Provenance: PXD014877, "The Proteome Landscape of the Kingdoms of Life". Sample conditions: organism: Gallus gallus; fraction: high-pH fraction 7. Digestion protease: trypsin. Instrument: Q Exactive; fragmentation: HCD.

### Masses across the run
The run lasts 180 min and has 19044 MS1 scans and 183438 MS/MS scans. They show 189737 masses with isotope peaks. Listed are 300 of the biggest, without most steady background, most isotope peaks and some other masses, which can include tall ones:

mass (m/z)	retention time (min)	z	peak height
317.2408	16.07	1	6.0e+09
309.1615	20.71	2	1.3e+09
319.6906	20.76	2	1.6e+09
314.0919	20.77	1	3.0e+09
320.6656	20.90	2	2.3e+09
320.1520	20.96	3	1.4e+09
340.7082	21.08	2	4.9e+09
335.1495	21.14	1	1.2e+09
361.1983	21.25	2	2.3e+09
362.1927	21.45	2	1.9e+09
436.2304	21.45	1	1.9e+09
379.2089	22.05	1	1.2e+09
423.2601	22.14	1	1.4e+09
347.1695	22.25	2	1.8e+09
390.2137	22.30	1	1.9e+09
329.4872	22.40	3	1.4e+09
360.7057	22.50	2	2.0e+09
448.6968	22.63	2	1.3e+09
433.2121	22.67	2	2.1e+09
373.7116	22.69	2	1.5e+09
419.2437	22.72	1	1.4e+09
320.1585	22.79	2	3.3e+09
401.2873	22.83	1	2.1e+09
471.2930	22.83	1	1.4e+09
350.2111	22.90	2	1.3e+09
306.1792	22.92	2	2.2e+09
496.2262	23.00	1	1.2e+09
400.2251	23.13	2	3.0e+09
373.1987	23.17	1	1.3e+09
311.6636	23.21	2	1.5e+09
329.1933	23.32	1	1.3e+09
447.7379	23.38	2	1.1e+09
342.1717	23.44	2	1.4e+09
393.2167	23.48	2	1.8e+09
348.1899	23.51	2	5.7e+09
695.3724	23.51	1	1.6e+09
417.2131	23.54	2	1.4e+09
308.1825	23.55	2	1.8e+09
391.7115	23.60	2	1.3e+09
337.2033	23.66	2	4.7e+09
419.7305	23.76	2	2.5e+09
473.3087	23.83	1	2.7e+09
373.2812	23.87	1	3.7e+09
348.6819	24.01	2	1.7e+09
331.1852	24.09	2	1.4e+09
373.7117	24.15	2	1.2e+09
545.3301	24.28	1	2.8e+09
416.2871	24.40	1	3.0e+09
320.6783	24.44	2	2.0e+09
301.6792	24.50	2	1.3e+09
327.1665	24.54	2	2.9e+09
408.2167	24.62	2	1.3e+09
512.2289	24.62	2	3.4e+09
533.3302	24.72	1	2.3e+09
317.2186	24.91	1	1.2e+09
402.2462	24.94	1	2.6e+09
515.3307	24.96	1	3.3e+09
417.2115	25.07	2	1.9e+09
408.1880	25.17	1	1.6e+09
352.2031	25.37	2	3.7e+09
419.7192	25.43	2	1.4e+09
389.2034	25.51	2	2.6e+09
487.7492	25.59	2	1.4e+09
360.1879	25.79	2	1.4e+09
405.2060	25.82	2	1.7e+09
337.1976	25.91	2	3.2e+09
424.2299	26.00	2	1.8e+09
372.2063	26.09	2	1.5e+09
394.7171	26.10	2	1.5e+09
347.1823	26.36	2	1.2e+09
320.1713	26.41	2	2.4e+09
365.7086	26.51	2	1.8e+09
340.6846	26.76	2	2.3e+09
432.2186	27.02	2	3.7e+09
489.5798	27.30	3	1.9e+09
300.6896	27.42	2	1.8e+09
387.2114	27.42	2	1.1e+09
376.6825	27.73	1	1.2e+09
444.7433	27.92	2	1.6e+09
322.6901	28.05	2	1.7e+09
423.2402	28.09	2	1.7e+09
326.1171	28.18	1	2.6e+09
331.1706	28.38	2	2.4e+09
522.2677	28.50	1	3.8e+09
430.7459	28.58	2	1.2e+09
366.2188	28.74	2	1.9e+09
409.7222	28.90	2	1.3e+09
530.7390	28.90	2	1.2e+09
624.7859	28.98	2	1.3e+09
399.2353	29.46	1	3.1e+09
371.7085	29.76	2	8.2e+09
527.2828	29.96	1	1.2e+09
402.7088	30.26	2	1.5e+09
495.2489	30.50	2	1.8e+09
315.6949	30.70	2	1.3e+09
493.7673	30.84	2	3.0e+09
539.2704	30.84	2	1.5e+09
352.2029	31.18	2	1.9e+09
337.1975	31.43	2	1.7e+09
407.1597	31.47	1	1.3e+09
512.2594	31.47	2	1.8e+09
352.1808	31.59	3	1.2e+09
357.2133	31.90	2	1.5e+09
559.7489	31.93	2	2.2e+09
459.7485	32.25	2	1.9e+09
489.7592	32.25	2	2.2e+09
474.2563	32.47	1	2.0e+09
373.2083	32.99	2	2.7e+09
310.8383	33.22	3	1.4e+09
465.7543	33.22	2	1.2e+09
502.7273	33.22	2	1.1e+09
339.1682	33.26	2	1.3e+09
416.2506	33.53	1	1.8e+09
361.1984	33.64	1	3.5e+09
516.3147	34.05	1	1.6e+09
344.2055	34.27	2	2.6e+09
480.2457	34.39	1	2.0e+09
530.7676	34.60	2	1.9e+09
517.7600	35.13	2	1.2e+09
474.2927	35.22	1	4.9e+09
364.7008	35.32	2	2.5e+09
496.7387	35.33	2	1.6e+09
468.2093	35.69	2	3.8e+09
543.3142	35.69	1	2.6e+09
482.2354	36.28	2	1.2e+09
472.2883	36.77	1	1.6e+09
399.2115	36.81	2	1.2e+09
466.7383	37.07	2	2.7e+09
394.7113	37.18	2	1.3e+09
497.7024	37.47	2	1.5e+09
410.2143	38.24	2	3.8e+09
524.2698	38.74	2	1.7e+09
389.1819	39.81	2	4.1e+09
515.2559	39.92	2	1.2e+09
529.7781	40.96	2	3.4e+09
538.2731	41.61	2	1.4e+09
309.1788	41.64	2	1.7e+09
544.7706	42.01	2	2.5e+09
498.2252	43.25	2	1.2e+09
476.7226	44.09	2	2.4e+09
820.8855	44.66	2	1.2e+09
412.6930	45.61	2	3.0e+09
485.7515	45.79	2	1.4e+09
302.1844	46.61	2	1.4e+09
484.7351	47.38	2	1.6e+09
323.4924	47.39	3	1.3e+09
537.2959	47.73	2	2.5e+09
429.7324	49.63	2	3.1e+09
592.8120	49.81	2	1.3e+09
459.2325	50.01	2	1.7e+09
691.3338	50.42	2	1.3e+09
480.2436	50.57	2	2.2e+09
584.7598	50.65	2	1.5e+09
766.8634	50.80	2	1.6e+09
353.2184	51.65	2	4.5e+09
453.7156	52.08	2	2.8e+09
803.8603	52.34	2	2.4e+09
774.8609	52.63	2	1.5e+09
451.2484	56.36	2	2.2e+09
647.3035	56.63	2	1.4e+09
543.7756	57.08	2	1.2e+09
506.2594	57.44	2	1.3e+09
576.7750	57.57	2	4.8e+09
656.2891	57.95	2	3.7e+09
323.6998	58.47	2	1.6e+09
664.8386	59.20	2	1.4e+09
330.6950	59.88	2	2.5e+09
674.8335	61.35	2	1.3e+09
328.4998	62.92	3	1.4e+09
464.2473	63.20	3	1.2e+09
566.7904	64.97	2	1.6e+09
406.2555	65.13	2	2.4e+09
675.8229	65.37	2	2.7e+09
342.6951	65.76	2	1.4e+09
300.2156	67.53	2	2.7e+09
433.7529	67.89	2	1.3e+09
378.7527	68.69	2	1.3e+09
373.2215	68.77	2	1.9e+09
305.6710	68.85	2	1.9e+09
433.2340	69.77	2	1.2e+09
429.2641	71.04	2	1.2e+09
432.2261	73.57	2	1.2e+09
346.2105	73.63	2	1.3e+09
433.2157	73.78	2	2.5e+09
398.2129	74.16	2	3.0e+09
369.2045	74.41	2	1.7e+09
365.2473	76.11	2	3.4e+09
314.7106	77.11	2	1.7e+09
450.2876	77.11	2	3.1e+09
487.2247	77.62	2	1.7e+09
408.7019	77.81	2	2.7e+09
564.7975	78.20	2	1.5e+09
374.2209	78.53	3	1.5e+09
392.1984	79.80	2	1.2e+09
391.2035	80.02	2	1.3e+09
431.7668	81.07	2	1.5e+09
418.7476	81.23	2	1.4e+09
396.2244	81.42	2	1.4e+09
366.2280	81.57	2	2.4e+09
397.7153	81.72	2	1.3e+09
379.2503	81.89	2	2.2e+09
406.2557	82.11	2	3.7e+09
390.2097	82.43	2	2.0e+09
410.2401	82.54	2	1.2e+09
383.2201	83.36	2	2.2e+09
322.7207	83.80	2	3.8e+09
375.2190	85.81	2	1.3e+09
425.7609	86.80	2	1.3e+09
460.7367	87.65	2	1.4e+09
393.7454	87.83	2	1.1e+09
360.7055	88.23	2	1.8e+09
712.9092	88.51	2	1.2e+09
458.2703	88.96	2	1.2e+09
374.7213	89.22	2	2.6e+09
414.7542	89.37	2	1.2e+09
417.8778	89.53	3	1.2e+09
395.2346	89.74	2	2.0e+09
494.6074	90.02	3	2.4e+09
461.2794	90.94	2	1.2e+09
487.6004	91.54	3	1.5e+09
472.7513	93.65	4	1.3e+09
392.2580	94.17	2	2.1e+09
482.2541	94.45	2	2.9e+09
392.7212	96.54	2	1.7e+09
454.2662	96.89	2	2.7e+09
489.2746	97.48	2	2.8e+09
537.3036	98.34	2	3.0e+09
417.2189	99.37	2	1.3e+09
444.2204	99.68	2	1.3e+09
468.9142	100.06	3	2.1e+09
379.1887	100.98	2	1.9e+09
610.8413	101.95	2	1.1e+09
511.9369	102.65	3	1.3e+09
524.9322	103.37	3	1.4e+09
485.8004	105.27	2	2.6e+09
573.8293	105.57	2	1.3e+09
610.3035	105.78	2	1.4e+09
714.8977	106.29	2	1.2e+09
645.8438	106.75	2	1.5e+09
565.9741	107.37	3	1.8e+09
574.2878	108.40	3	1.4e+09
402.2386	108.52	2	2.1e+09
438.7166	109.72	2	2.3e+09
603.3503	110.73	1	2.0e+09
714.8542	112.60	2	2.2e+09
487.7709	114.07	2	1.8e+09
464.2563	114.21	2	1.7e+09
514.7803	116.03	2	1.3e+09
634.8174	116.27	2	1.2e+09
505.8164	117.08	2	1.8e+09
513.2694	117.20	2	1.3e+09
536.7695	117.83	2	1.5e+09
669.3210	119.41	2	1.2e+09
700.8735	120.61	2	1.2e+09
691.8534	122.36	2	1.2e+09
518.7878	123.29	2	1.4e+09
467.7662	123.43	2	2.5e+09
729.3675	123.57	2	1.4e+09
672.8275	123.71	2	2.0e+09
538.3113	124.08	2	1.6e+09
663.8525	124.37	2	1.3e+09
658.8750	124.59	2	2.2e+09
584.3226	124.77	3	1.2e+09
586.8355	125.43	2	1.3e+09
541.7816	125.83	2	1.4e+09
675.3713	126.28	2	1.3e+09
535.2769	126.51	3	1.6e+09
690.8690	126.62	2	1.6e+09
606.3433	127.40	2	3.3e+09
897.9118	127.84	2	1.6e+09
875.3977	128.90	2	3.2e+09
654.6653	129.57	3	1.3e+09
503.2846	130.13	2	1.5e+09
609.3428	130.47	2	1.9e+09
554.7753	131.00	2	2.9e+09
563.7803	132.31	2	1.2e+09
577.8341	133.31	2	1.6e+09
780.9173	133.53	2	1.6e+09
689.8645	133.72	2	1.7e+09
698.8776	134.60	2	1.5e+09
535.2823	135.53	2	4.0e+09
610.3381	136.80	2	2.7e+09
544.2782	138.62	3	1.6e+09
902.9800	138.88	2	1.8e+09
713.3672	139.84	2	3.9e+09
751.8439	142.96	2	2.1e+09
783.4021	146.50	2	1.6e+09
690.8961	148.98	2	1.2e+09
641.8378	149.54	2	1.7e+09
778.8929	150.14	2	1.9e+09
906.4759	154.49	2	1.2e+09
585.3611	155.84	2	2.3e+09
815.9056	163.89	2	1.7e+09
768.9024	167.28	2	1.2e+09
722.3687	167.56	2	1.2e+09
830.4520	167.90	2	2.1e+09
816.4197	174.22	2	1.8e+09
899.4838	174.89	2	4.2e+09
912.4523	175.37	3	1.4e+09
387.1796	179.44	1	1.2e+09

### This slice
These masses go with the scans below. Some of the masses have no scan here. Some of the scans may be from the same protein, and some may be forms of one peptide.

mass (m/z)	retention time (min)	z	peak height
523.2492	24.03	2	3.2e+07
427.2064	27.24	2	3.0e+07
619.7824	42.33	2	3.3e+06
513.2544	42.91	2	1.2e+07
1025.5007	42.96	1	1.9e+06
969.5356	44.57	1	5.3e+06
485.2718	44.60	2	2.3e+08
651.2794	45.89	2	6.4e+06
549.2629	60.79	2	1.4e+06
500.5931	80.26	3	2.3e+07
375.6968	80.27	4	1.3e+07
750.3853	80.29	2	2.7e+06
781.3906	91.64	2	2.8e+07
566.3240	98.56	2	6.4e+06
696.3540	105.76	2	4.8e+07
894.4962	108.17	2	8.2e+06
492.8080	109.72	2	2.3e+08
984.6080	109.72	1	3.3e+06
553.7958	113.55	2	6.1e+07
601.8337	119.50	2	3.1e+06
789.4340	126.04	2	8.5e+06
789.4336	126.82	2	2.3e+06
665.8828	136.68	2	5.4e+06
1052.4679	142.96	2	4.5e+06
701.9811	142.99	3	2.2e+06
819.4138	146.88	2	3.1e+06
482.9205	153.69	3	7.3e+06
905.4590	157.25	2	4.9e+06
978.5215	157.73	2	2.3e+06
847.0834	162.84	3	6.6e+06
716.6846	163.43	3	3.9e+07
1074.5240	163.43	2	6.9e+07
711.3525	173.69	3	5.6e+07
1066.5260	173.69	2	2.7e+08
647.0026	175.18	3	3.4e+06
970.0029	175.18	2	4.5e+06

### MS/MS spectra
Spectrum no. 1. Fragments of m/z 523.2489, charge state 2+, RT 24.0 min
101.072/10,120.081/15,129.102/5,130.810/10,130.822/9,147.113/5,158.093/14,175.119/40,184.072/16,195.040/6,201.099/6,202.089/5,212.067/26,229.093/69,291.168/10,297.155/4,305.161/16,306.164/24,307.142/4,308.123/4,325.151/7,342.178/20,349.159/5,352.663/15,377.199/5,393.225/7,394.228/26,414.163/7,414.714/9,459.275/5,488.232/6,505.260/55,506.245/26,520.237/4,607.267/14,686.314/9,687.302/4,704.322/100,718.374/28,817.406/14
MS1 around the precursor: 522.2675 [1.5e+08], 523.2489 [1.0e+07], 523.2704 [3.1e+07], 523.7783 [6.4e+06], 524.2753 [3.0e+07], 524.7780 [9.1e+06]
Marked peaks:
129.102: y1-H2O
147.113: y1
201.099: a2
212.067: b2-NH3
229.093: b2
291.168: y3
325.151: b3-NH3
342.178: b3
352.663: y7++
414.163: internal-PSND
520.237: y5
607.267: y6
686.314: y7-H2O
687.302: y7-NH3
704.322: y7
817.406: y8
Putative peptide: NNLPSNDGSK
Match confidence: secure
Source protein: Nucleolar transcription factor 1 (UBTF, A0A8V1A889)

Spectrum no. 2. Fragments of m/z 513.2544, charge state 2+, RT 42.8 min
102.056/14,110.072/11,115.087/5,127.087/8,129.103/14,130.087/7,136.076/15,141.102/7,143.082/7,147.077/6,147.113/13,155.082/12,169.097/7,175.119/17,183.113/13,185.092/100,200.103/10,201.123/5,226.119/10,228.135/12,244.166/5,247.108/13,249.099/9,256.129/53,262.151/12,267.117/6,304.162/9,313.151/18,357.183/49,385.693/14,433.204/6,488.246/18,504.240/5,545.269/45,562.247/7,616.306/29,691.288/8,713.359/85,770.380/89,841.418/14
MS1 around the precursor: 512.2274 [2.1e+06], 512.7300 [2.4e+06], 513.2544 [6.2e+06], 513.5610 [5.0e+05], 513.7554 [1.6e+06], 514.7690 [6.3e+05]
Marked peaks:
102.056: Imm-E
115.087: internal-AA-CO
127.087: internal-GP-CO
141.102: internal-PA-CO
143.082: internal-AA
155.082: internal-GP
169.097: internal-PA
175.119: y1
185.092: b2
200.103: internal-AAG
226.119: internal-AGP
228.135: a3
256.129: b3
262.151: y2
313.151: b4
357.183: y7++
385.693: y8++
488.246: y4
545.269: y5
616.306: y6
713.359: y7
770.380: y8
841.418: y9
Putative peptide: (ac)-AAAGPAGPESR
Match confidence: secure
Source protein: Muskelin (RCJMB04_29f23, Q5ZI84)

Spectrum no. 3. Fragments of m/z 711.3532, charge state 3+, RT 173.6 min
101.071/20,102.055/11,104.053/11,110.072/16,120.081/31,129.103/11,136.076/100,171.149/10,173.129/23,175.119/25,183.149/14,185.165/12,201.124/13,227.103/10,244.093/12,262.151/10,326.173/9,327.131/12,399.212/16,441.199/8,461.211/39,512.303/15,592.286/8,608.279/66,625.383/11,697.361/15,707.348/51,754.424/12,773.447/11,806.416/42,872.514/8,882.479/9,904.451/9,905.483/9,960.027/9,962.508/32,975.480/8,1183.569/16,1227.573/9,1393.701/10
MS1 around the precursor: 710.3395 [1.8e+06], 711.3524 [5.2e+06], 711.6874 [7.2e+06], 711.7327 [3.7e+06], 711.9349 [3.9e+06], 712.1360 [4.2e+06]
Marked peaks:
102.055: Imm-E
104.053: Imm-M
120.081: Imm-F
173.129: internal-SL-CO
175.119: y1
201.124: internal-SL
227.103: internal-EP
327.131: internal-PDN
461.211: y4
608.279: y5
707.348: y6
806.416: y7
905.483: y8
962.508: y9
1227.573: b12
Putative peptide: GMSLNLEPDNVGVVVFGNDR
Match confidence: probable
Source protein: ATP synthase subunit alpha (ATP5F1AW, A0A8V0YK12)
Looks chimeric with: SGYQDMPEYENFHHLLQAPIDDAQEILHSR (5+, m/z 711.54): y2 262.151, y3 399.212, y6 754.424, y7 882.479, y10 1183.569, y12 1393.701

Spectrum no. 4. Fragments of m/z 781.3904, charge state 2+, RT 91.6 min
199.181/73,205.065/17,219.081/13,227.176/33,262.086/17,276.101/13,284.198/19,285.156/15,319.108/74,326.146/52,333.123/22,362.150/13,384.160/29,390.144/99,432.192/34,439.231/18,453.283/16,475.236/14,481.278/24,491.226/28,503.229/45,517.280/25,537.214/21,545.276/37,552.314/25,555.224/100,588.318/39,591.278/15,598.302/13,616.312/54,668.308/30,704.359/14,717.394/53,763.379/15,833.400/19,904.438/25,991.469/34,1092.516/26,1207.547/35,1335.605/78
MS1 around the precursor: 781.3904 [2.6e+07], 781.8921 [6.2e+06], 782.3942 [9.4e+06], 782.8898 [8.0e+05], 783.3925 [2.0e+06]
Marked peaks:
199.181: a2
227.176: b2
284.198: b3
591.278: y5
668.308: y13++
704.359: y6
833.400: y7
904.438: y8
991.469: y9
1092.516: y10
1207.547: y11
1335.605: y13
Putative peptide: ILGADTSAELEETGR
Match confidence: secure
Source protein: ATP synthase subunit alpha (ATP5F1AW, A0A8V0YK12)

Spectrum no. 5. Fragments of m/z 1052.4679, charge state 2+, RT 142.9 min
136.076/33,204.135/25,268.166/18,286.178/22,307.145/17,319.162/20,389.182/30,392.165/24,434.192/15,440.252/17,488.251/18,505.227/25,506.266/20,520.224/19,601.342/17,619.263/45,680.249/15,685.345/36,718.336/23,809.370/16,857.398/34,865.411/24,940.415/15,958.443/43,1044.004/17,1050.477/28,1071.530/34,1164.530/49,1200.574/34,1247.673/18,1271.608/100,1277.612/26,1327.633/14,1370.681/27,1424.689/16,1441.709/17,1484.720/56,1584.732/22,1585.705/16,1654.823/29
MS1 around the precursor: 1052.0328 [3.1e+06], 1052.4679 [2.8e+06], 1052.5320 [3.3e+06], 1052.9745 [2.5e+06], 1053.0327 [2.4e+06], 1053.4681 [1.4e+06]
Marked peaks:
136.076: Imm-Y
204.135: y2
319.162: y3
389.182: internal-PYQ
392.165: b3
434.192: y4
505.227: y5
520.224: b4
619.263: y6
680.249: b5
718.336: y7
809.370: internal-PYQC(cam)FI
865.411: y8
940.415: b7
1050.477: y10
1164.530: y11
1277.612: y12
1424.689: y13
1584.732: y14
Putative peptide: MPYQC(cam)FINGQFVNADDGK
Match confidence: secure
Source protein: 10-formyltetrahydrofolate dehydrogenase (ALDH1L2, A0A8V0YC05)

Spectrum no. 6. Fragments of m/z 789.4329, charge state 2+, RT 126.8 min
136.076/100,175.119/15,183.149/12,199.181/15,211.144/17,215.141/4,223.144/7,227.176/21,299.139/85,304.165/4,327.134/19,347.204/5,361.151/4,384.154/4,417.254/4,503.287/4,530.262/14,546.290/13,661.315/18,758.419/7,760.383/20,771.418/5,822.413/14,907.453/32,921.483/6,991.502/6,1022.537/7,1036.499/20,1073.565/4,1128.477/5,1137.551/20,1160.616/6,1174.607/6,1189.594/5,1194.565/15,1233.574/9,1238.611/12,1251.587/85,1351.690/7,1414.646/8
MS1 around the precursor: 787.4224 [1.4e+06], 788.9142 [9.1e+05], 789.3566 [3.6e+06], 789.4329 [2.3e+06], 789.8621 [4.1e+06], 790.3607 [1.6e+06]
Marked peaks:
175.119: y1
199.181: a2
227.176: b2
347.204: y3
758.419: y7-CH4SO
822.413: y7
921.483: y8
1022.537: y9
1073.565: y10-CH4SO
1137.551: y10
1174.607: y11-CH4SO
1238.611: y11
1351.690: y12
Putative peptide: LLLTDTVTM(ox)QVTAR
Match confidence: secure
Source protein: Coatomer subunit gamma (COPG1, A0A8V1A3D8)

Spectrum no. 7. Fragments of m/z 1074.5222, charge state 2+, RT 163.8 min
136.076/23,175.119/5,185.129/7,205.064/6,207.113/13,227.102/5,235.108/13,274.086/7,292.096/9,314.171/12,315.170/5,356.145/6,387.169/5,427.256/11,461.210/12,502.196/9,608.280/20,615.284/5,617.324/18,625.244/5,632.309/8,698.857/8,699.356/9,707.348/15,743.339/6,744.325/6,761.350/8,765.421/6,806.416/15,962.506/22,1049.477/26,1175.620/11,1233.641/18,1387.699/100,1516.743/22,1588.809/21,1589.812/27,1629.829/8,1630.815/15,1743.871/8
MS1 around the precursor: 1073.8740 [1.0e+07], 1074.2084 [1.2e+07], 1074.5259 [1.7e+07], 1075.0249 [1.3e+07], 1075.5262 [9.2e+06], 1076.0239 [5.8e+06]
Relative to scan 3, this peptide measures about 15.99 Da heavier. Shared peaks include scan 3's y1, y4, y5, y6, y7 and y9.
Marked peaks:
175.119: y1
205.064: b2
227.102: internal-EP
274.086: b3-H2O
292.096: b3
315.170: internal-SLN
387.169: b4-H2O
461.210: y4
502.196: b5-NH3
608.280: y5
615.284: b6-NH3
632.309: b6
707.348: y6
743.339: b7-H2O
744.325: b7-NH3
761.350: b7
806.416: y7
962.506: y9
1175.620: y11
1387.699: y13
1516.743: y14
1629.829: y15
1743.871: y16
Putative peptide: GM(ox)SLNLEPDNVGVVVFGNDR
Match confidence: secure
Source protein: ATP synthase subunit alpha (ATP5F1AW, A0A8V0YK12)

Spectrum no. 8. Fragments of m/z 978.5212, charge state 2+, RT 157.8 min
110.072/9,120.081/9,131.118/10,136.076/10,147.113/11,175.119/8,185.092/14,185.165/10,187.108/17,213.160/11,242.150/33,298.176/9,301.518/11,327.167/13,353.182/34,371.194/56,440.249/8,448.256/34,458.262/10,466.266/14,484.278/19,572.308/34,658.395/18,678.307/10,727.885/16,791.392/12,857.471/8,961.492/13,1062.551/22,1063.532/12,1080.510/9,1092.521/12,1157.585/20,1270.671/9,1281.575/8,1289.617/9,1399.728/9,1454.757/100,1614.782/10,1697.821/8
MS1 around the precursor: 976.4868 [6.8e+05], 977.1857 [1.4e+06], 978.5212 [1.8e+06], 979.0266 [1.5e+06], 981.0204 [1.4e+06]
Marked peaks:
120.081: Imm-F
136.076: Imm-Y
147.113: y1
187.108: b2
298.176: internal-PTV
371.194: b4-H2O
484.278: b5-H2O
727.885: y13++
1157.585: y10
1454.757: y13
Putative peptide: SVTTIPTVGFNVETVTYK
Match confidence: uncertain
Source protein: ADP-ribosylation factor 6 (ARF6, P26990), if the peptide is right

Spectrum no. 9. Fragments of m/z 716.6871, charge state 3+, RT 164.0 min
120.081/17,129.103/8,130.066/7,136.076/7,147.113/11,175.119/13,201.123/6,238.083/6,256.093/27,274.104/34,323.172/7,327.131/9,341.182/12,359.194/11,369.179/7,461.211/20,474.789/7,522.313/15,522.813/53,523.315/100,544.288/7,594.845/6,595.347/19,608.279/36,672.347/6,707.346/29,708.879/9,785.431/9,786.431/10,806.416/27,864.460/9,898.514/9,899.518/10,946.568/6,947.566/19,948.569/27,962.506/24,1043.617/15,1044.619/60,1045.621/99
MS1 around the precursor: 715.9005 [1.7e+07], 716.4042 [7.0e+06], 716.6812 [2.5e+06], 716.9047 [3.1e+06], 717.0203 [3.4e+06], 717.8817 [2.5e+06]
Same neutral mass as scan 7, at another charge and at about the same time. Shared peaks include scan 7's y1, y4, y5, y6, y7 and y9.
Marked peaks:
120.081: Imm-F
175.119: y1
327.131: internal-PDN
341.182: b4-CH4SO
461.211: y4
608.279: y5
707.346: y6
806.416: y7
962.506: y9
Putative peptide: GM(ox)SLNLEPDNVGVVVFGNDR
Match confidence: probable
Source protein: ATP synthase subunit alpha (ATP5F1AW, A0A8V0YK12)

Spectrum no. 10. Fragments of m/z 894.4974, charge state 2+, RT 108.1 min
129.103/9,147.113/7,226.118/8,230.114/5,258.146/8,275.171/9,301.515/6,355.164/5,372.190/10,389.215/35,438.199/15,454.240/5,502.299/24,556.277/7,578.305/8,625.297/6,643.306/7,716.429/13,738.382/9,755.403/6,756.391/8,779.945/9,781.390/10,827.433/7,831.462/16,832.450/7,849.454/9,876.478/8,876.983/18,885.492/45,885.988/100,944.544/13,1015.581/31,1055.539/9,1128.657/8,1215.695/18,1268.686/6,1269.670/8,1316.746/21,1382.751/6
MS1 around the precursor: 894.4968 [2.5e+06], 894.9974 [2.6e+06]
Marked peaks:
129.103: y1-H2O
147.113: y1
230.114: b2
258.146: y2-NH3
275.171: y2
372.190: y3-NH3
389.215: y3
454.240: b4-H2O
502.299: y4
556.277: b5-NH3
578.305: b11-H2O++
643.306: b6-NH3
716.429: y6
755.403: b7-H2O
756.391: b7-NH3
779.945: y14++
827.433: b8-NH3
831.462: y7
885.492: prec-H2O++
885.988: prec-NH3++
944.544: y8
1015.581: y9
1055.539: b10-NH3
1128.657: y10
1215.695: y11
1268.686: b12-H2O
1269.670: b12-NH3
1316.746: y12
1382.751: b13-NH3
Putative peptide: QTGK(cam)TSIAIDTIINQK
Match confidence: favoured
Source protein: ATP synthase subunit alpha (ATP5F1AW, A0A8V0YK12), if the peptide is right

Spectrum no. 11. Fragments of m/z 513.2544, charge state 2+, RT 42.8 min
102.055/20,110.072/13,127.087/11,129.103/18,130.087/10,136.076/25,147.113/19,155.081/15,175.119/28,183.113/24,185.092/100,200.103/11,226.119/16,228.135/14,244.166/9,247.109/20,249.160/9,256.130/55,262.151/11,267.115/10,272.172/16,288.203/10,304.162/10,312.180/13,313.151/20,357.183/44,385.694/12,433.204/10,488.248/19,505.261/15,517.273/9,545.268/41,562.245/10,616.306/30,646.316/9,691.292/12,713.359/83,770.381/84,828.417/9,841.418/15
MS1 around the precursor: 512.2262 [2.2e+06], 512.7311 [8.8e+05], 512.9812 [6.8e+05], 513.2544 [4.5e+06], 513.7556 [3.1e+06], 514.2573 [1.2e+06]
The same precursor as scan 2 and at about the same time. Shared peaks include that scan's y4, y5, y6, y7, y7++, y8, y8++ and y9.
Marked peaks:
102.055: Imm-E
127.087: internal-GP-CO
155.081: internal-GP
175.119: y1
185.092: b2
200.103: internal-AAG
226.119: internal-AGP
228.135: a3
256.130: b3
262.151: y2
313.151: b4
357.183: y7++
385.694: y8++
488.248: y4
545.268: y5
616.306: y6
713.359: y7
770.381: y8
841.418: y9
Putative peptide: (ac)-AAAGPAGPESR
Match confidence: secure
Source protein: Muskelin (RCJMB04_29f23, Q5ZI84)

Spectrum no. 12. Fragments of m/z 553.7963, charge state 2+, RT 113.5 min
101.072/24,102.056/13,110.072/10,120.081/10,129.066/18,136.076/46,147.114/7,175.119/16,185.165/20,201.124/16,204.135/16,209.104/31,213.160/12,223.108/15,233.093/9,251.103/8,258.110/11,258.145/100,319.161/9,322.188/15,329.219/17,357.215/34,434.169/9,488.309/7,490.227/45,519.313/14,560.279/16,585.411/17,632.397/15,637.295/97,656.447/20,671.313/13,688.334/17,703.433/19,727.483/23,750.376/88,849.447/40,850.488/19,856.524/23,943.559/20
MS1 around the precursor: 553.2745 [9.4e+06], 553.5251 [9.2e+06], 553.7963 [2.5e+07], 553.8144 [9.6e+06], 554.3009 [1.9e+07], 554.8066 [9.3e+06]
Marked peaks:
120.081: Imm-F
147.114: y1
185.165: internal-LV-CO
204.135: y2
213.160: internal-LV
258.145: b3
319.161: y3
329.219: a4
357.215: b4
434.169: internal-FGND
490.227: y5
637.295: y6
750.376: y7
849.447: y8
Putative peptide: SGLVIFGNDGK
Match confidence: secure
Source protein: 10-formyltetrahydrofolate dehydrogenase (ALDH1L2, A0A8V0YC05)

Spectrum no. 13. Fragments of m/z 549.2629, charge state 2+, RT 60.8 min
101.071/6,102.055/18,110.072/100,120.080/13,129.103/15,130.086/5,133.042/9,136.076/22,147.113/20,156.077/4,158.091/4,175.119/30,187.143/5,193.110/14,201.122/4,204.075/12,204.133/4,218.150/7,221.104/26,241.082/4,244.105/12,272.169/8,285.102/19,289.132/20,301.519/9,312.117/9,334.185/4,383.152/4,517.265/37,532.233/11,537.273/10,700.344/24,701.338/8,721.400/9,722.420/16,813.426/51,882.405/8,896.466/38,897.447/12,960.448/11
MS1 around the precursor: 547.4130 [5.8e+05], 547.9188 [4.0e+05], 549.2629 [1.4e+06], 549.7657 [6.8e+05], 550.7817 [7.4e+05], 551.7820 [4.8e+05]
Marked peaks:
110.072: Imm-H
120.080: Imm-F
136.076: Imm-Y
158.091: y1-NH3
175.119: y1
221.104: b2-CH4SO
285.102: b2
517.265: prec-CH4SO++
537.273: y5
700.344: y6
813.426: y7
896.466: y8-CH4SO
960.448: y8
Putative peptide: HM(ox)IYTFGGR
Match confidence: secure
Source protein: Muskelin (RCJMB04_29f23, Q5ZI84)

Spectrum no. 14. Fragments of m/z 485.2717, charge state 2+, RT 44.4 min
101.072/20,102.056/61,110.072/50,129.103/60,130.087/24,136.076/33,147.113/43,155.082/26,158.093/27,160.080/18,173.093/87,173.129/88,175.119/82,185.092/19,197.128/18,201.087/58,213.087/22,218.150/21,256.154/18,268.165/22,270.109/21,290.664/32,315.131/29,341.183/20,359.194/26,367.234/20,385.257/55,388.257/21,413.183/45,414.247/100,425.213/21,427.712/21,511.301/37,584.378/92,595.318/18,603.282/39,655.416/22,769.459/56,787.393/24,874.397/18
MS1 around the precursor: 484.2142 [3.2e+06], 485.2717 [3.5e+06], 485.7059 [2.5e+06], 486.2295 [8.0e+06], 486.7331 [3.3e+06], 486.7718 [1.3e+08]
Marked peaks:
102.056: Imm-E
129.103: y1-H2O
130.087: y1-NH3
147.113: y1
173.093: a2
201.087: b2
218.150: y2
268.165: internal-APV
315.131: b3
367.234: internal-PVAV
388.257: y4
584.378: y6
655.416: y7
769.459: y8
Putative peptide: AENAPVAVAK
Match confidence: secure
Source protein: Coatomer subunit gamma (COPG1, A0A8V1A3D8)

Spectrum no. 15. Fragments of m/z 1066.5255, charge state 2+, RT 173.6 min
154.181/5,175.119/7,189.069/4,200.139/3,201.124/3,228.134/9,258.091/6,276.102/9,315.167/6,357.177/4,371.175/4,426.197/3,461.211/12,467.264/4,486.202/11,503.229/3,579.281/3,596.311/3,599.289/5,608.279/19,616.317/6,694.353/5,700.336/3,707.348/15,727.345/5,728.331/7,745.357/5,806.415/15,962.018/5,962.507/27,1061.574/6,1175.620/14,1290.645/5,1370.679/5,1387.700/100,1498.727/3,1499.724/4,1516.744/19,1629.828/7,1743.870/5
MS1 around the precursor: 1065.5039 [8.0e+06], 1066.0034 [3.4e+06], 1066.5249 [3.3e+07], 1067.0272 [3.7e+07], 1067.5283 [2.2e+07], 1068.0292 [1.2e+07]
The same neutral mass as scan 3, at another charge and at about the same time. The peaks in common include that scan's y1, y4, y5, y6, y7 and y9.
Marked peaks:
175.119: y1
189.069: b2
200.139: internal-LN-CO
201.124: internal-SL
228.134: internal-LN
258.091: b3-H2O
276.102: b3
315.167: internal-SLN
357.177: internal-NLE
371.175: b4-H2O
426.197: internal-PDNV
461.211: y4
486.202: b5-NH3
503.229: b5
599.289: b6-NH3
608.279: y5
616.317: b6
694.353: y13++
707.348: y6
727.345: b7-H2O
728.331: b7-NH3
745.357: b7
806.415: y7
962.507: y9
1061.574: y10
1175.620: y11
1290.645: y12
1370.679: y13-NH3
1387.700: y13
1498.727: y14-H2O
1499.724: y14-NH3
1516.744: y14
1629.828: y15
1743.870: y16
Putative peptide: GMSLNLEPDNVGVVVFGNDR
Match confidence: secure
Source protein: ATP synthase subunit alpha (ATP5F1AW, A0A8V0YK12)

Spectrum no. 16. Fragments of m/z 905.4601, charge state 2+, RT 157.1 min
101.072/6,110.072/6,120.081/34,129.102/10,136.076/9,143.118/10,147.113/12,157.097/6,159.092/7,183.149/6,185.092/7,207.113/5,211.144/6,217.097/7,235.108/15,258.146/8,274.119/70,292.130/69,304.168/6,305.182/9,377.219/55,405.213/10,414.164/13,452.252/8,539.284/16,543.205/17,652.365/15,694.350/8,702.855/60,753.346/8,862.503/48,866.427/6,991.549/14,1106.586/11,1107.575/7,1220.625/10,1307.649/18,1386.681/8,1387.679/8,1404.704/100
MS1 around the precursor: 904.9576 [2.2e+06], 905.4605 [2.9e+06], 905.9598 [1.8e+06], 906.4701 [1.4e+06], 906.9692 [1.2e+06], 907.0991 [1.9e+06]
Marked peaks:
120.081: Imm-F
129.102: y1-H2O
147.113: y1
157.097: internal-PS-CO
183.149: internal-LP-CO
185.092: internal-PS
207.113: a2
211.144: internal-LP
217.097: b2-H2O
235.108: b2
258.146: internal-SGL
274.119: b3-H2O
292.130: b3
305.182: y3
377.219: a4
405.213: b4
414.164: internal-PSND
452.252: y4
539.284: y5
543.205: internal-PSNDE
652.365: y6
702.855: y13++
862.503: y8
991.549: y9
1220.625: y11
1307.649: y12
1386.681: y13-H2O
1387.679: y13-NH3
1404.704: y13
Putative peptide: FSGLPSNDEPILSFSAK selected as M+1
Match confidence: secure
Source protein: Phosphatidylinositol 4-phosphate 3-kinase C2 domain-containing subunit alpha (PIK3C2A, A0A8V0ZLS9)

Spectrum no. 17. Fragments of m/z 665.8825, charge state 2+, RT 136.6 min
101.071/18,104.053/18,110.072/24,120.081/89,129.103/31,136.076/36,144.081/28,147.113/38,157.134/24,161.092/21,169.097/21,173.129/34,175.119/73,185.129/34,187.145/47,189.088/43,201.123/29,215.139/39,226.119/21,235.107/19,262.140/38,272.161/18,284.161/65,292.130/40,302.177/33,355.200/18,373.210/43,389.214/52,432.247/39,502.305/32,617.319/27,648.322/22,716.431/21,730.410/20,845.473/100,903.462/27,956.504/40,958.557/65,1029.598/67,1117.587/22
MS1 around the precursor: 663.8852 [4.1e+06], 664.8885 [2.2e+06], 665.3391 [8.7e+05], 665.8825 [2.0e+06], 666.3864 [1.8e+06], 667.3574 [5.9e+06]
Marked peaks: none made
Putative peptide: no peptide assigned

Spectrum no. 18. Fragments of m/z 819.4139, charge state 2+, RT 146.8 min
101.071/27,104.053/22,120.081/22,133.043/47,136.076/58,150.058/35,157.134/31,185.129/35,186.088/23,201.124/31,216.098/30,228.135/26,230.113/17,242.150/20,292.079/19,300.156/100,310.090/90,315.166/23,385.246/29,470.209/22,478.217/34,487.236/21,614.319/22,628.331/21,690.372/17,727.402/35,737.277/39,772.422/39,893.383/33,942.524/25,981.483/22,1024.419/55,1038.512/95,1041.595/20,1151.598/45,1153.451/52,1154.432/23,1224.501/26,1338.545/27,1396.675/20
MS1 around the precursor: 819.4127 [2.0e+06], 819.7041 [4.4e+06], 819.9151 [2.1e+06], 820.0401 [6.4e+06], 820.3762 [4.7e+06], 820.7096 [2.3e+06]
Marked peaks:
101.071: a2
104.053: Imm-M
136.076: Imm-Y
242.150: b3
470.209: b5-NH3
478.217: y4
487.236: b5
690.372: y6
981.483: y8
1038.512: y9
1151.598: y10
1396.675: y12
Putative peptide: GAINMLGYQLVDSEK
Match confidence: probable
Source protein: Sulfotransferase (CHST6, A0A8V0Y1L5)

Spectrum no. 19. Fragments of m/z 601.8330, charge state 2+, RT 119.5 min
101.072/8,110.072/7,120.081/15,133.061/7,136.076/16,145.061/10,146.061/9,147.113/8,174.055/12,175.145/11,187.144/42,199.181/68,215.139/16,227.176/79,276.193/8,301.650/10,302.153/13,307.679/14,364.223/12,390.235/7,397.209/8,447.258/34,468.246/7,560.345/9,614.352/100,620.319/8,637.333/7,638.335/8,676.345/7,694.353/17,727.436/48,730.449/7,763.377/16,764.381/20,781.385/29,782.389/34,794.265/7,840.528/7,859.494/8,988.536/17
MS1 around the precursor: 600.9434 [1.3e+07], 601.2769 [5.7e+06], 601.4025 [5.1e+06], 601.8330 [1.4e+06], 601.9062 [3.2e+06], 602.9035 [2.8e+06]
Marked peaks:
147.113: y1
187.144: a2
215.139: b2
560.345: y5
730.449: y7
859.494: y8
988.536: y9
Putative peptide: TLEEAVSNIVK
Match confidence: probable
Source protein: Coatomer subunit gamma (COPG1, A0A8V1A3D8)

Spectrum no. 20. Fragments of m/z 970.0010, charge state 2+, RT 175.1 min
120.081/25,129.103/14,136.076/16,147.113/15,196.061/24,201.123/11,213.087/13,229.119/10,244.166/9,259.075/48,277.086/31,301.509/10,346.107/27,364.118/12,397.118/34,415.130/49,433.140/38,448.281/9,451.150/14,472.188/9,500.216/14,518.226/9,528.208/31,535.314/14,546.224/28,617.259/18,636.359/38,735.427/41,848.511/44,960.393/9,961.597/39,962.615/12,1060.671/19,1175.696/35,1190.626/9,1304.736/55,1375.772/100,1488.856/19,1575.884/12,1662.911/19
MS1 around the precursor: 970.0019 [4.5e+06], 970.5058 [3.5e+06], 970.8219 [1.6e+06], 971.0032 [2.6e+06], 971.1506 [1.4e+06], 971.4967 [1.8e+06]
Marked peaks:
129.103: y1-H2O
147.113: y1
201.123: internal-SI
213.087: b2-CH4SO
259.075: b2-H2O
277.086: b2
346.107: b3-H2O
364.118: b3
433.140: b4-H2O
448.281: y4
451.150: b4
535.314: y5
546.224: b5-H2O
617.259: b6-H2O
636.359: y6
735.427: y7
848.511: y8
960.393: b9-H2O
961.597: y9
1060.671: y10
1175.696: y11
1304.736: y12
1375.772: y13
1488.856: y14
1575.884: y15
1662.911: y16
Putative peptide: EM(ox)SSIAEDVIIVTSSLTK
Match confidence: secure
Source protein: Coatomer subunit gamma (COPG1, A0A8V1A3D8)

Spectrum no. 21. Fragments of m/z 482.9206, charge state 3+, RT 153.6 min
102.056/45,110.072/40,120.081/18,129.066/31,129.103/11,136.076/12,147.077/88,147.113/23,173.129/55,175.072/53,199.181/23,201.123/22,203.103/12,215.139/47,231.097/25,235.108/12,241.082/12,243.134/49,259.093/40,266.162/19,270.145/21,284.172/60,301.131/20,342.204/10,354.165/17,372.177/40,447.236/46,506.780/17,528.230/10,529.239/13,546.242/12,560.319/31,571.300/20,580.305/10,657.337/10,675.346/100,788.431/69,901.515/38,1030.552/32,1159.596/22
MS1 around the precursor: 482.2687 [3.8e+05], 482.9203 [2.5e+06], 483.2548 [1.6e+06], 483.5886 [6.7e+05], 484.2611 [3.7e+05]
Marked peaks:
102.056: Imm-E
110.072: Imm-H
129.103: y1-H2O
136.076: Imm-Y
147.077: a2
147.113: y1
173.129: internal-SI-CO
175.072: b2
201.123: internal-SI
215.139: internal-IE-CO
231.097: internal-EE-CO
241.082: internal-EE-H2O
243.134: internal-IE
259.093: internal-EE
266.162: y2-H2O
270.145: b3-H2O
284.172: y2
301.131: internal-YH
342.204: internal-LLD
354.165: internal-IEE-H2O
372.177: internal-IEE
447.236: y3
506.780: y8-H2O++
528.230: b5-H2O
529.239: internal-DIYH
546.242: b5
560.319: y4
571.300: y9-H2O++
580.305: y9++
657.337: y5-H2O
675.346: y5
788.431: y6
901.515: y7
1030.552: y8
1159.596: y9
Putative peptide: SSIEELLDIYHK
Match confidence: secure
Source protein: Phosphatidylinositol 4-phosphate 3-kinase C2 domain-containing subunit alpha (PIK3C2A, A0A8V0ZLS9)

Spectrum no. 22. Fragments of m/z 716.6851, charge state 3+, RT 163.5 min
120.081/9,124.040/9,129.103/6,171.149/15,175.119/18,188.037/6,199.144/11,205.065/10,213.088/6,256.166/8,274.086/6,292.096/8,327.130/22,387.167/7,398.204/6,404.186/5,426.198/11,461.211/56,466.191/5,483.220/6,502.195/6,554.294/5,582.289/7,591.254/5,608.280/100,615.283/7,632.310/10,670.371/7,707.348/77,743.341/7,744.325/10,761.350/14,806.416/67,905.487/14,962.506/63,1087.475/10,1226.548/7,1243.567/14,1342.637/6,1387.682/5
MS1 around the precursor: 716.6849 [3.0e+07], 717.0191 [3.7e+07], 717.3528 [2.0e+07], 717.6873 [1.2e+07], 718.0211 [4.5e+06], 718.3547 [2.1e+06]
Same neutral mass as scan 7, in a different charge state and at about the same time. Shared peaks include scan 7's b6, b7, y1, y4, y5, y6, y7 and y9.
Marked peaks:
120.081: Imm-F
171.149: internal-VV-CO
175.119: y1
199.144: internal-VV
205.065: b2
213.088: internal-PD
256.166: internal-VGV
274.086: b3-H2O
292.096: b3
327.130: internal-PDN
387.167: b4-H2O
404.186: y3
426.198: internal-PDNV
461.211: y4
483.220: internal-PDNVG
502.195: b5-NH3
582.289: internal-PDNVGV
591.254: y5-NH3
608.280: y5
615.283: b6-NH3
632.310: b6
707.348: y6
743.341: b7-H2O
744.325: b7-NH3
761.350: b7
806.416: y7
905.487: y8
962.506: y9
1087.475: b10
1226.548: b12-NH3
1243.567: b12
1342.637: b13
Putative peptide: GM(ox)SLNLEPDNVGVVVFGNDR
Match confidence: secure
Source protein: ATP synthase subunit alpha (ATP5F1AW, A0A8V0YK12)

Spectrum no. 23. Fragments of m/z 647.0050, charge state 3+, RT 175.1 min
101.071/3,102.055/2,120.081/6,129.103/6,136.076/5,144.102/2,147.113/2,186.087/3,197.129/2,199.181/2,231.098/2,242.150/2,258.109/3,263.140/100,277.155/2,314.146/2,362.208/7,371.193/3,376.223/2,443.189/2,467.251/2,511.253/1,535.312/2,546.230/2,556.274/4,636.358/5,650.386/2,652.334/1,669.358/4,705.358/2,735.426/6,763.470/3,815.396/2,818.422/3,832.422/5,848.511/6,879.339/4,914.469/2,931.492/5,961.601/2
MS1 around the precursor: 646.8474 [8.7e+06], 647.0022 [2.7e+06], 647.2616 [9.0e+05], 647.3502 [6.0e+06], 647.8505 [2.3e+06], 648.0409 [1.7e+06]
Same neutral mass as scan 20, in a different charge state and at about the same time. The peaks in common include that scan's y1, y5, y6, y7, y8 and y9.
Marked peaks:
102.055: a1
129.103: y1-H2O
147.113: y1
535.312: y5
546.230: b5-H2O
636.358: y6
735.426: y7
848.511: y8
879.339: b8
961.601: y9
Putative peptide: EM(ox)SSIAEDVIIVTSSLTK
Match confidence: probable
Source protein: Coatomer subunit gamma (COPG1, A0A8V1A3D8)

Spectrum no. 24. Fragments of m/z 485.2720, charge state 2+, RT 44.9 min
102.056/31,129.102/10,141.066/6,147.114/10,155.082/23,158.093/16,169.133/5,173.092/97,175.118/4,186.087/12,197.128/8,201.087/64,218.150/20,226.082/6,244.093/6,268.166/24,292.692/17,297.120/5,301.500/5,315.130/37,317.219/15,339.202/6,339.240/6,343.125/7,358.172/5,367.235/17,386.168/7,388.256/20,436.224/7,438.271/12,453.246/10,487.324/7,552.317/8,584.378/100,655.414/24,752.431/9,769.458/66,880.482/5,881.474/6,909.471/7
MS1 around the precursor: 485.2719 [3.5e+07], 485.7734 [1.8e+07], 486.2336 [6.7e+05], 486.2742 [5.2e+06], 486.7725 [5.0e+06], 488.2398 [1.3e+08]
Same precursor as scan 14. Recurring here: that scan's b2, b3, y1, y2, y4, y6, y7 and y8.
Marked peaks:
102.056: Imm-E
129.102: y1-H2O
147.114: y1
158.093: internal-NA-CO
169.133: internal-PV-CO
173.092: a2
186.087: internal-NA
197.128: internal-PV
201.087: b2
218.150: y2
226.082: internal-EN-H2O
244.093: internal-EN
268.166: internal-APV
292.692: y6++
297.120: b3-H2O
315.130: b3
317.219: y3
339.202: internal-APVA
358.172: a4
367.235: internal-PVAV
386.168: b4
388.256: y4
438.271: internal-PVAVA
487.324: y5
584.378: y6
655.414: y7
752.431: y8-NH3
769.458: y8
880.482: y9-H2O
881.474: y9-NH3
Putative peptide: AENAPVAVAK
Match confidence: secure
Source protein: Coatomer subunit gamma (COPG1, A0A8V1A3D8)

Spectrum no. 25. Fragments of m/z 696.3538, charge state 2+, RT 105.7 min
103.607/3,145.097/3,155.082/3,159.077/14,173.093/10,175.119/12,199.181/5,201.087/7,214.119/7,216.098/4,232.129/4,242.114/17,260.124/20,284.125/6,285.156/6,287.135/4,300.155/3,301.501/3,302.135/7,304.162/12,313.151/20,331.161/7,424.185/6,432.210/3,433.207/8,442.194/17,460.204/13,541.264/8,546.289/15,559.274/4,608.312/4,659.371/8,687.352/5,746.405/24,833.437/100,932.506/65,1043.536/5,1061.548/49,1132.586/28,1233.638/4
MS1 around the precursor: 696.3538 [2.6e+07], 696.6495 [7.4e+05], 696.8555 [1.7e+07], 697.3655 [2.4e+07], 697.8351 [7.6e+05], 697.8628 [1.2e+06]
Marked peaks:
145.097: internal-TA-CO
155.082: internal-TA-H2O
159.077: b2
173.093: internal-TA
175.119: y1
201.087: internal-AE
232.129: a3
242.114: b3-H2O
260.124: b3
284.125: internal-TAE-H2O
287.135: y2-NH3
300.155: internal-AEV
302.135: internal-TAE
304.162: y2
313.151: b4-H2O
331.161: b4
432.210: a5
433.207: y3
442.194: b5-H2O
460.204: b5
541.264: b6-H2O
546.289: y4
559.274: b6
608.312: y11-H2O++
659.371: y5
687.352: prec-H2O++
746.405: y6
833.437: y7
932.506: y8
1043.536: y9-H2O
1061.548: y9
1132.586: y10
1233.638: y11
Putative peptide: TGTAEVSSILEER
Match confidence: secure
Source protein: ATP synthase subunit alpha (ATP5F1AW, A0A8V0YK12)

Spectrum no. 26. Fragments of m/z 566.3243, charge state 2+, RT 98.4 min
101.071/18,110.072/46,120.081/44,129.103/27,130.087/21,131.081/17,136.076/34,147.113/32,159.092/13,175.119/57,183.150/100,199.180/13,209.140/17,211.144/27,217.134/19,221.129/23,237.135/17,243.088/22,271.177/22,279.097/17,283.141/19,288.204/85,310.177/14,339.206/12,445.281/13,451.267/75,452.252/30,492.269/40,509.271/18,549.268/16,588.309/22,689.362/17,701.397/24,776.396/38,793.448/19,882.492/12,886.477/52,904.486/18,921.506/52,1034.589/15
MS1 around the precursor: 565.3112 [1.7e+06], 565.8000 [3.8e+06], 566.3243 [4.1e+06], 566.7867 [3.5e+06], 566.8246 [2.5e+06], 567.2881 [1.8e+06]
Marked peaks:
101.071: Imm-Q
129.103: y1-H2O
130.087: y1-NH3
136.076: Imm-Y
147.113: y1
183.150: a2
211.144: b2
310.177: y2
339.206: b3
452.252: y4
793.448: y7
904.486: y8-NH3
921.506: y8
1034.589: y9
Putative peptide: PIQEVIAAYK
Match confidence: secure
Source protein: 10-formyltetrahydrofolate dehydrogenase (ALDH1L2, A0A8V0YC05)

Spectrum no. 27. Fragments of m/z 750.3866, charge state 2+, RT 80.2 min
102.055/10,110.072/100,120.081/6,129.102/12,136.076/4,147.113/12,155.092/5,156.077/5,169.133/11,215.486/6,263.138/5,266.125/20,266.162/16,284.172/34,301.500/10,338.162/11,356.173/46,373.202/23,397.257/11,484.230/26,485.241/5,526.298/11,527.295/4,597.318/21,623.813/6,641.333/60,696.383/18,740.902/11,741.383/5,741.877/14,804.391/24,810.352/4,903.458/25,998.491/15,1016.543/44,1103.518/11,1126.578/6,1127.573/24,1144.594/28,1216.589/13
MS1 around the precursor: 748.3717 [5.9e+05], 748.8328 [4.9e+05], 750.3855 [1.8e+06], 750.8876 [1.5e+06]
Marked peaks:
102.055: Imm-E
110.072: Imm-H
120.081: Imm-F
129.102: y1-H2O
136.076: Imm-Y
147.113: y1
263.138: internal-VY
266.125: internal-HQ
266.162: y2-H2O
284.172: y2
338.162: b3-H2O
356.173: b3
397.257: y3
484.230: b4
526.298: y4
597.318: b5
696.383: b6
741.383: prec-H2O++
741.877: prec-NH3++
804.391: y6
903.458: y7
1016.543: y8
1103.518: b9
1127.573: y9-NH3
1144.594: y9
Putative peptide: FAHQLVYDELHK
Match confidence: secure
Source protein: Muskelin (RCJMB04_29f23, Q5ZI84)

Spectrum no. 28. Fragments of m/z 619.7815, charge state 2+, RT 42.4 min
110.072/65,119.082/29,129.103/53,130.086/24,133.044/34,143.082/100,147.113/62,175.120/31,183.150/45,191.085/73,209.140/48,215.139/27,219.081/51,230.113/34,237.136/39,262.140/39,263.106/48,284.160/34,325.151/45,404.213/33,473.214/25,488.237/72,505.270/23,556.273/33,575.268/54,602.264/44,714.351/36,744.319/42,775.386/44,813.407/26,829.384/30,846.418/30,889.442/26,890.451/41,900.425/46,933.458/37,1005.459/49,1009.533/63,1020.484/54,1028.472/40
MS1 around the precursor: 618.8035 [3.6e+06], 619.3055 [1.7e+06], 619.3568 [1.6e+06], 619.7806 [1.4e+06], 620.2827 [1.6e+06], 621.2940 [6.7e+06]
Marked peaks:
129.103: y1-H2O
130.086: y1-NH3
147.113: y1
191.085: a2
219.081: b2
262.140: y2
284.160: internal-VSP
488.237: y4
575.268: y5
775.386: y7
846.418: y8
933.458: y9
1020.484: y10
Putative peptide: SMSSATVSPEDK
Match confidence: secure
Source protein: Phosphatidylinositol 4-phosphate 3-kinase C2 domain-containing subunit alpha (PIK3C2A, A0A8V0ZLS9)

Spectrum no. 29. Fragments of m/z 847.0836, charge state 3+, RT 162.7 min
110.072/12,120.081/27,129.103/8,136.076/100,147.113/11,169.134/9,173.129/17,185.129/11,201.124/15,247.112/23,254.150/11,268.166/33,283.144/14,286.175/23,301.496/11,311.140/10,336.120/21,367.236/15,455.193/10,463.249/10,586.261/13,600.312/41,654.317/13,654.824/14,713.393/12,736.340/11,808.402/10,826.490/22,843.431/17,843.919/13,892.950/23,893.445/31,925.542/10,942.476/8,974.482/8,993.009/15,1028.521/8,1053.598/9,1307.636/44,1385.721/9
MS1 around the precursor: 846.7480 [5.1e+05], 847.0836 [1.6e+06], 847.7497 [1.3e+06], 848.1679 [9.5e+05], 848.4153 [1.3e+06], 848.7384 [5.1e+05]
Marked peaks: none made
Putative peptide: no peptide assigned

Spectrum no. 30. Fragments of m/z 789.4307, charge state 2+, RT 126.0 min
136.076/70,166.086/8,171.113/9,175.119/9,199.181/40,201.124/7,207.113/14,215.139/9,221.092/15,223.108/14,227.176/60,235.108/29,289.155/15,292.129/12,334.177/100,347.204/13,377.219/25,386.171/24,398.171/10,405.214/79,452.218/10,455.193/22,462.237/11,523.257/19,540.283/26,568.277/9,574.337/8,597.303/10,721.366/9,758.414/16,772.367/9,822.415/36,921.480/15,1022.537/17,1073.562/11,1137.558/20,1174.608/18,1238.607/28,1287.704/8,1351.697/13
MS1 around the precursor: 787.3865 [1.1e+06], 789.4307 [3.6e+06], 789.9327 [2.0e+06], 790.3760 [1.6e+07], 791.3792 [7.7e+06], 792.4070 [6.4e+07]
The same precursor as scan 6. The peaks in common include that scan's y1, y3, y7, y8, y9, y10, y11 and y12.
Marked peaks:
175.119: y1
199.181: a2
227.176: b2
347.204: y3
574.337: y5
721.366: y6
758.414: y7-CH4SO
822.415: y7
921.480: y8
1022.537: y9
1073.562: y10-CH4SO
1137.558: y10
1174.608: y11-CH4SO
1238.607: y11
1351.697: y12
Putative peptide: LLLTDTVTM(ox)QVTAR
Match confidence: secure
Source protein: Coatomer subunit gamma (COPG1, A0A8V1A3D8)

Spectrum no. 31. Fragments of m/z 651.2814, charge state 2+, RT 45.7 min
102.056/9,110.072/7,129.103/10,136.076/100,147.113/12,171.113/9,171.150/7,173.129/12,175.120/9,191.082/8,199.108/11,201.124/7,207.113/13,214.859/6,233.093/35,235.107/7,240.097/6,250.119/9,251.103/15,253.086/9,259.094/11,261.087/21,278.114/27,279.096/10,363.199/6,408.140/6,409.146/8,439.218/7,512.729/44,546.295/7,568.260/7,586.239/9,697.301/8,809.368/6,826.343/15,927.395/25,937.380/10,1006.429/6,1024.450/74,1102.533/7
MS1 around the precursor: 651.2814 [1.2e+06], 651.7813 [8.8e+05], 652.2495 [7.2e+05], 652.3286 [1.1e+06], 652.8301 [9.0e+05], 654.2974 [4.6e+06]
Marked peaks:
102.056: Imm-E
129.103: y1-H2O
136.076: Imm-Y
147.113: y1
171.113: internal-PT-CO
199.108: internal-PT
250.119: a2
259.094: internal-EE
261.087: b2-NH3
278.114: b2
439.218: y3
512.729: y8++
568.260: y4
586.239: internal-PTEEE
697.301: y5
826.343: y6
927.395: y7
1006.429: y8-H2O
1024.450: y8
Putative peptide: YNPTEEEYEK
Match confidence: secure
Source protein: Phosphatidylinositol 4-phosphate 3-kinase C2 domain-containing subunit alpha (PIK3C2A, A0A8V0ZLS9)

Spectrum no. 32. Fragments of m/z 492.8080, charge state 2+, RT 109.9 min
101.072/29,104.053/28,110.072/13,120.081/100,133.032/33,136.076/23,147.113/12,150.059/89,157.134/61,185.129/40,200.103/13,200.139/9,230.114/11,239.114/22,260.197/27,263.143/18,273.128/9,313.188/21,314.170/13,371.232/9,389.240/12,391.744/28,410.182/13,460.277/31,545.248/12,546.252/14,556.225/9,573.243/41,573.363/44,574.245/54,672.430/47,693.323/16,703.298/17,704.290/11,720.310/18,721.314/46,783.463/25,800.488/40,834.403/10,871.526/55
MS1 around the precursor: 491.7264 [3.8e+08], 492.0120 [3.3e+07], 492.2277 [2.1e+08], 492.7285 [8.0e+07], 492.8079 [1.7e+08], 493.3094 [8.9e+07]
Marked peaks:
147.113: y1
157.134: a2
185.129: b2
260.197: y2
314.170: internal-LAE
371.232: y3-H2O
389.240: y3
391.744: y7-H2O++
460.277: y4
573.363: y5
783.463: y7-NH3
800.488: y7
871.526: y8
Putative peptide: LANLLAELK
Match confidence: secure
Source protein: Pleckstrin homology-like domain family B member 1 (phldb2b, A0A8M9PXY1, Danio rerio)

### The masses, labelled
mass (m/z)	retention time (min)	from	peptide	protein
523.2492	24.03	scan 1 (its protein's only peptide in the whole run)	NNLPSNDGSK	UBTF (rests on one peptide)
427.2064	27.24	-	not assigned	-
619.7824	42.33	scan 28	SMSSATVSPEDK	PIK3C2A
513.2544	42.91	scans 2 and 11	(ac)-AAAGPAGPESR	Muskelin (Q5ZI84)
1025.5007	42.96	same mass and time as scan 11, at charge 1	(ac)-AAAGPAGPESR	Muskelin (Q5ZI84)
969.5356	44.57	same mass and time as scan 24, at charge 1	AENAPVAVAK	COPG1
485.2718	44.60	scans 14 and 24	AENAPVAVAK	COPG1
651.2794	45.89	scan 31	YNPTEEEYEK	PIK3C2A
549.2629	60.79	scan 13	HM(ox)IYTFGGR	Muskelin (Q5ZI84)
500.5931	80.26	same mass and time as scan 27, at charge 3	FAHQLVYDELHK	Muskelin (Q5ZI84)
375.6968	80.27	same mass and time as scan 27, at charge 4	FAHQLVYDELHK	Muskelin (Q5ZI84)
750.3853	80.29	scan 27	FAHQLVYDELHK	Muskelin (Q5ZI84)
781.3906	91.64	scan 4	ILGADTSAELEETGR	ATP5F1AW
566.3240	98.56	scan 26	PIQEVIAAYK	ALDH1L2
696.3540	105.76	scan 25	TGTAEVSSILEER	ATP5F1AW
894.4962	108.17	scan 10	QTGK(cam)TSIAIDTIINQK (uncertain)	ATP5F1AW, if the peptide is right
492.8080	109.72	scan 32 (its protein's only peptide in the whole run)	LANLLAELK	phldb2b (rests on one peptide)
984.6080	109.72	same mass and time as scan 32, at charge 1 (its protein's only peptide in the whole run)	LANLLAELK	phldb2b (rests on one peptide)
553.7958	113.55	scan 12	SGLVIFGNDGK	ALDH1L2
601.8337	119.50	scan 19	TLEEAVSNIVK	COPG1
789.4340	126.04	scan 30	LLLTDTVTM(ox)QVTAR	COPG1
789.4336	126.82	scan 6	LLLTDTVTM(ox)QVTAR	COPG1
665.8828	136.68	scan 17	not assigned	-
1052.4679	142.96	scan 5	MPYQC(cam)FINGQFVNADDGK	ALDH1L2
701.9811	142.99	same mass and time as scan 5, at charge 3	MPYQC(cam)FINGQFVNADDGK	ALDH1L2
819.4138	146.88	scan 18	GAINMLGYQLVDSEK	CHST6
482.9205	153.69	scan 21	SSIEELLDIYHK	PIK3C2A
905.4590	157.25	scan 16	FSGLPSNDEPILSFSAK selected as M+1	PIK3C2A
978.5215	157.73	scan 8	SVTTIPTVGFNVETVTYK (uncertain)	ARF6, if the peptide is right
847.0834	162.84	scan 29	not assigned	-
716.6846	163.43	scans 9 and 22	GM(ox)SLNLEPDNVGVVVFGNDR	ATP5F1AW
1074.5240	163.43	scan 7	GM(ox)SLNLEPDNVGVVVFGNDR	ATP5F1AW
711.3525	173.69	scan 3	GMSLNLEPDNVGVVVFGNDR	ATP5F1AW
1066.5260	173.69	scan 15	GMSLNLEPDNVGVVVFGNDR	ATP5F1AW
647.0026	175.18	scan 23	EM(ox)SSIAEDVIIVTSSLTK	COPG1
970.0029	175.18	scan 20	EM(ox)SSIAEDVIIVTSSLTK	COPG1

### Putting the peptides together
- Scans 2, 11, 13 and 27: 3 peptides of Muskelin (RCJMB04_29f23, Q5ZI84). These scans cover residues 2-12, 397-405 and 583-594 of its 733 residues.
- Scans 3, 4, 7, 9, 15, 22 and 25: 3 peptides of ATP synthase subunit alpha (ATP5F1AW, A0A8V0YK12). These scans cover residues 46-73 and 104-123 of its 619 residues. Scan 10 may belong here too.
- Scans 5, 12 and 26: 3 peptides of 10-formyltetrahydrofolate dehydrogenase (ALDH1L2, A0A8V0YC05). These scans cover residues 87-96, 296-306 and 441-458 of its 922 residues.
- Scans 6, 14, 19, 20, 23, 24 and 30: 4 peptides of Coatomer subunit gamma (COPG1, A0A8V1A3D8). These scans cover residues 115-132, 612-621, 817-827 and 867-880 of its 895 residues.
- Scans 16, 21, 28 and 31: 4 peptides of Phosphatidylinositol 4-phosphate 3-kinase C2 domain-containing subunit alpha (PIK3C2A, A0A8V0ZLS9). These scans cover residues 564-575, 678-689, 1231-1240 and 1411-1427 of its 1702 residues.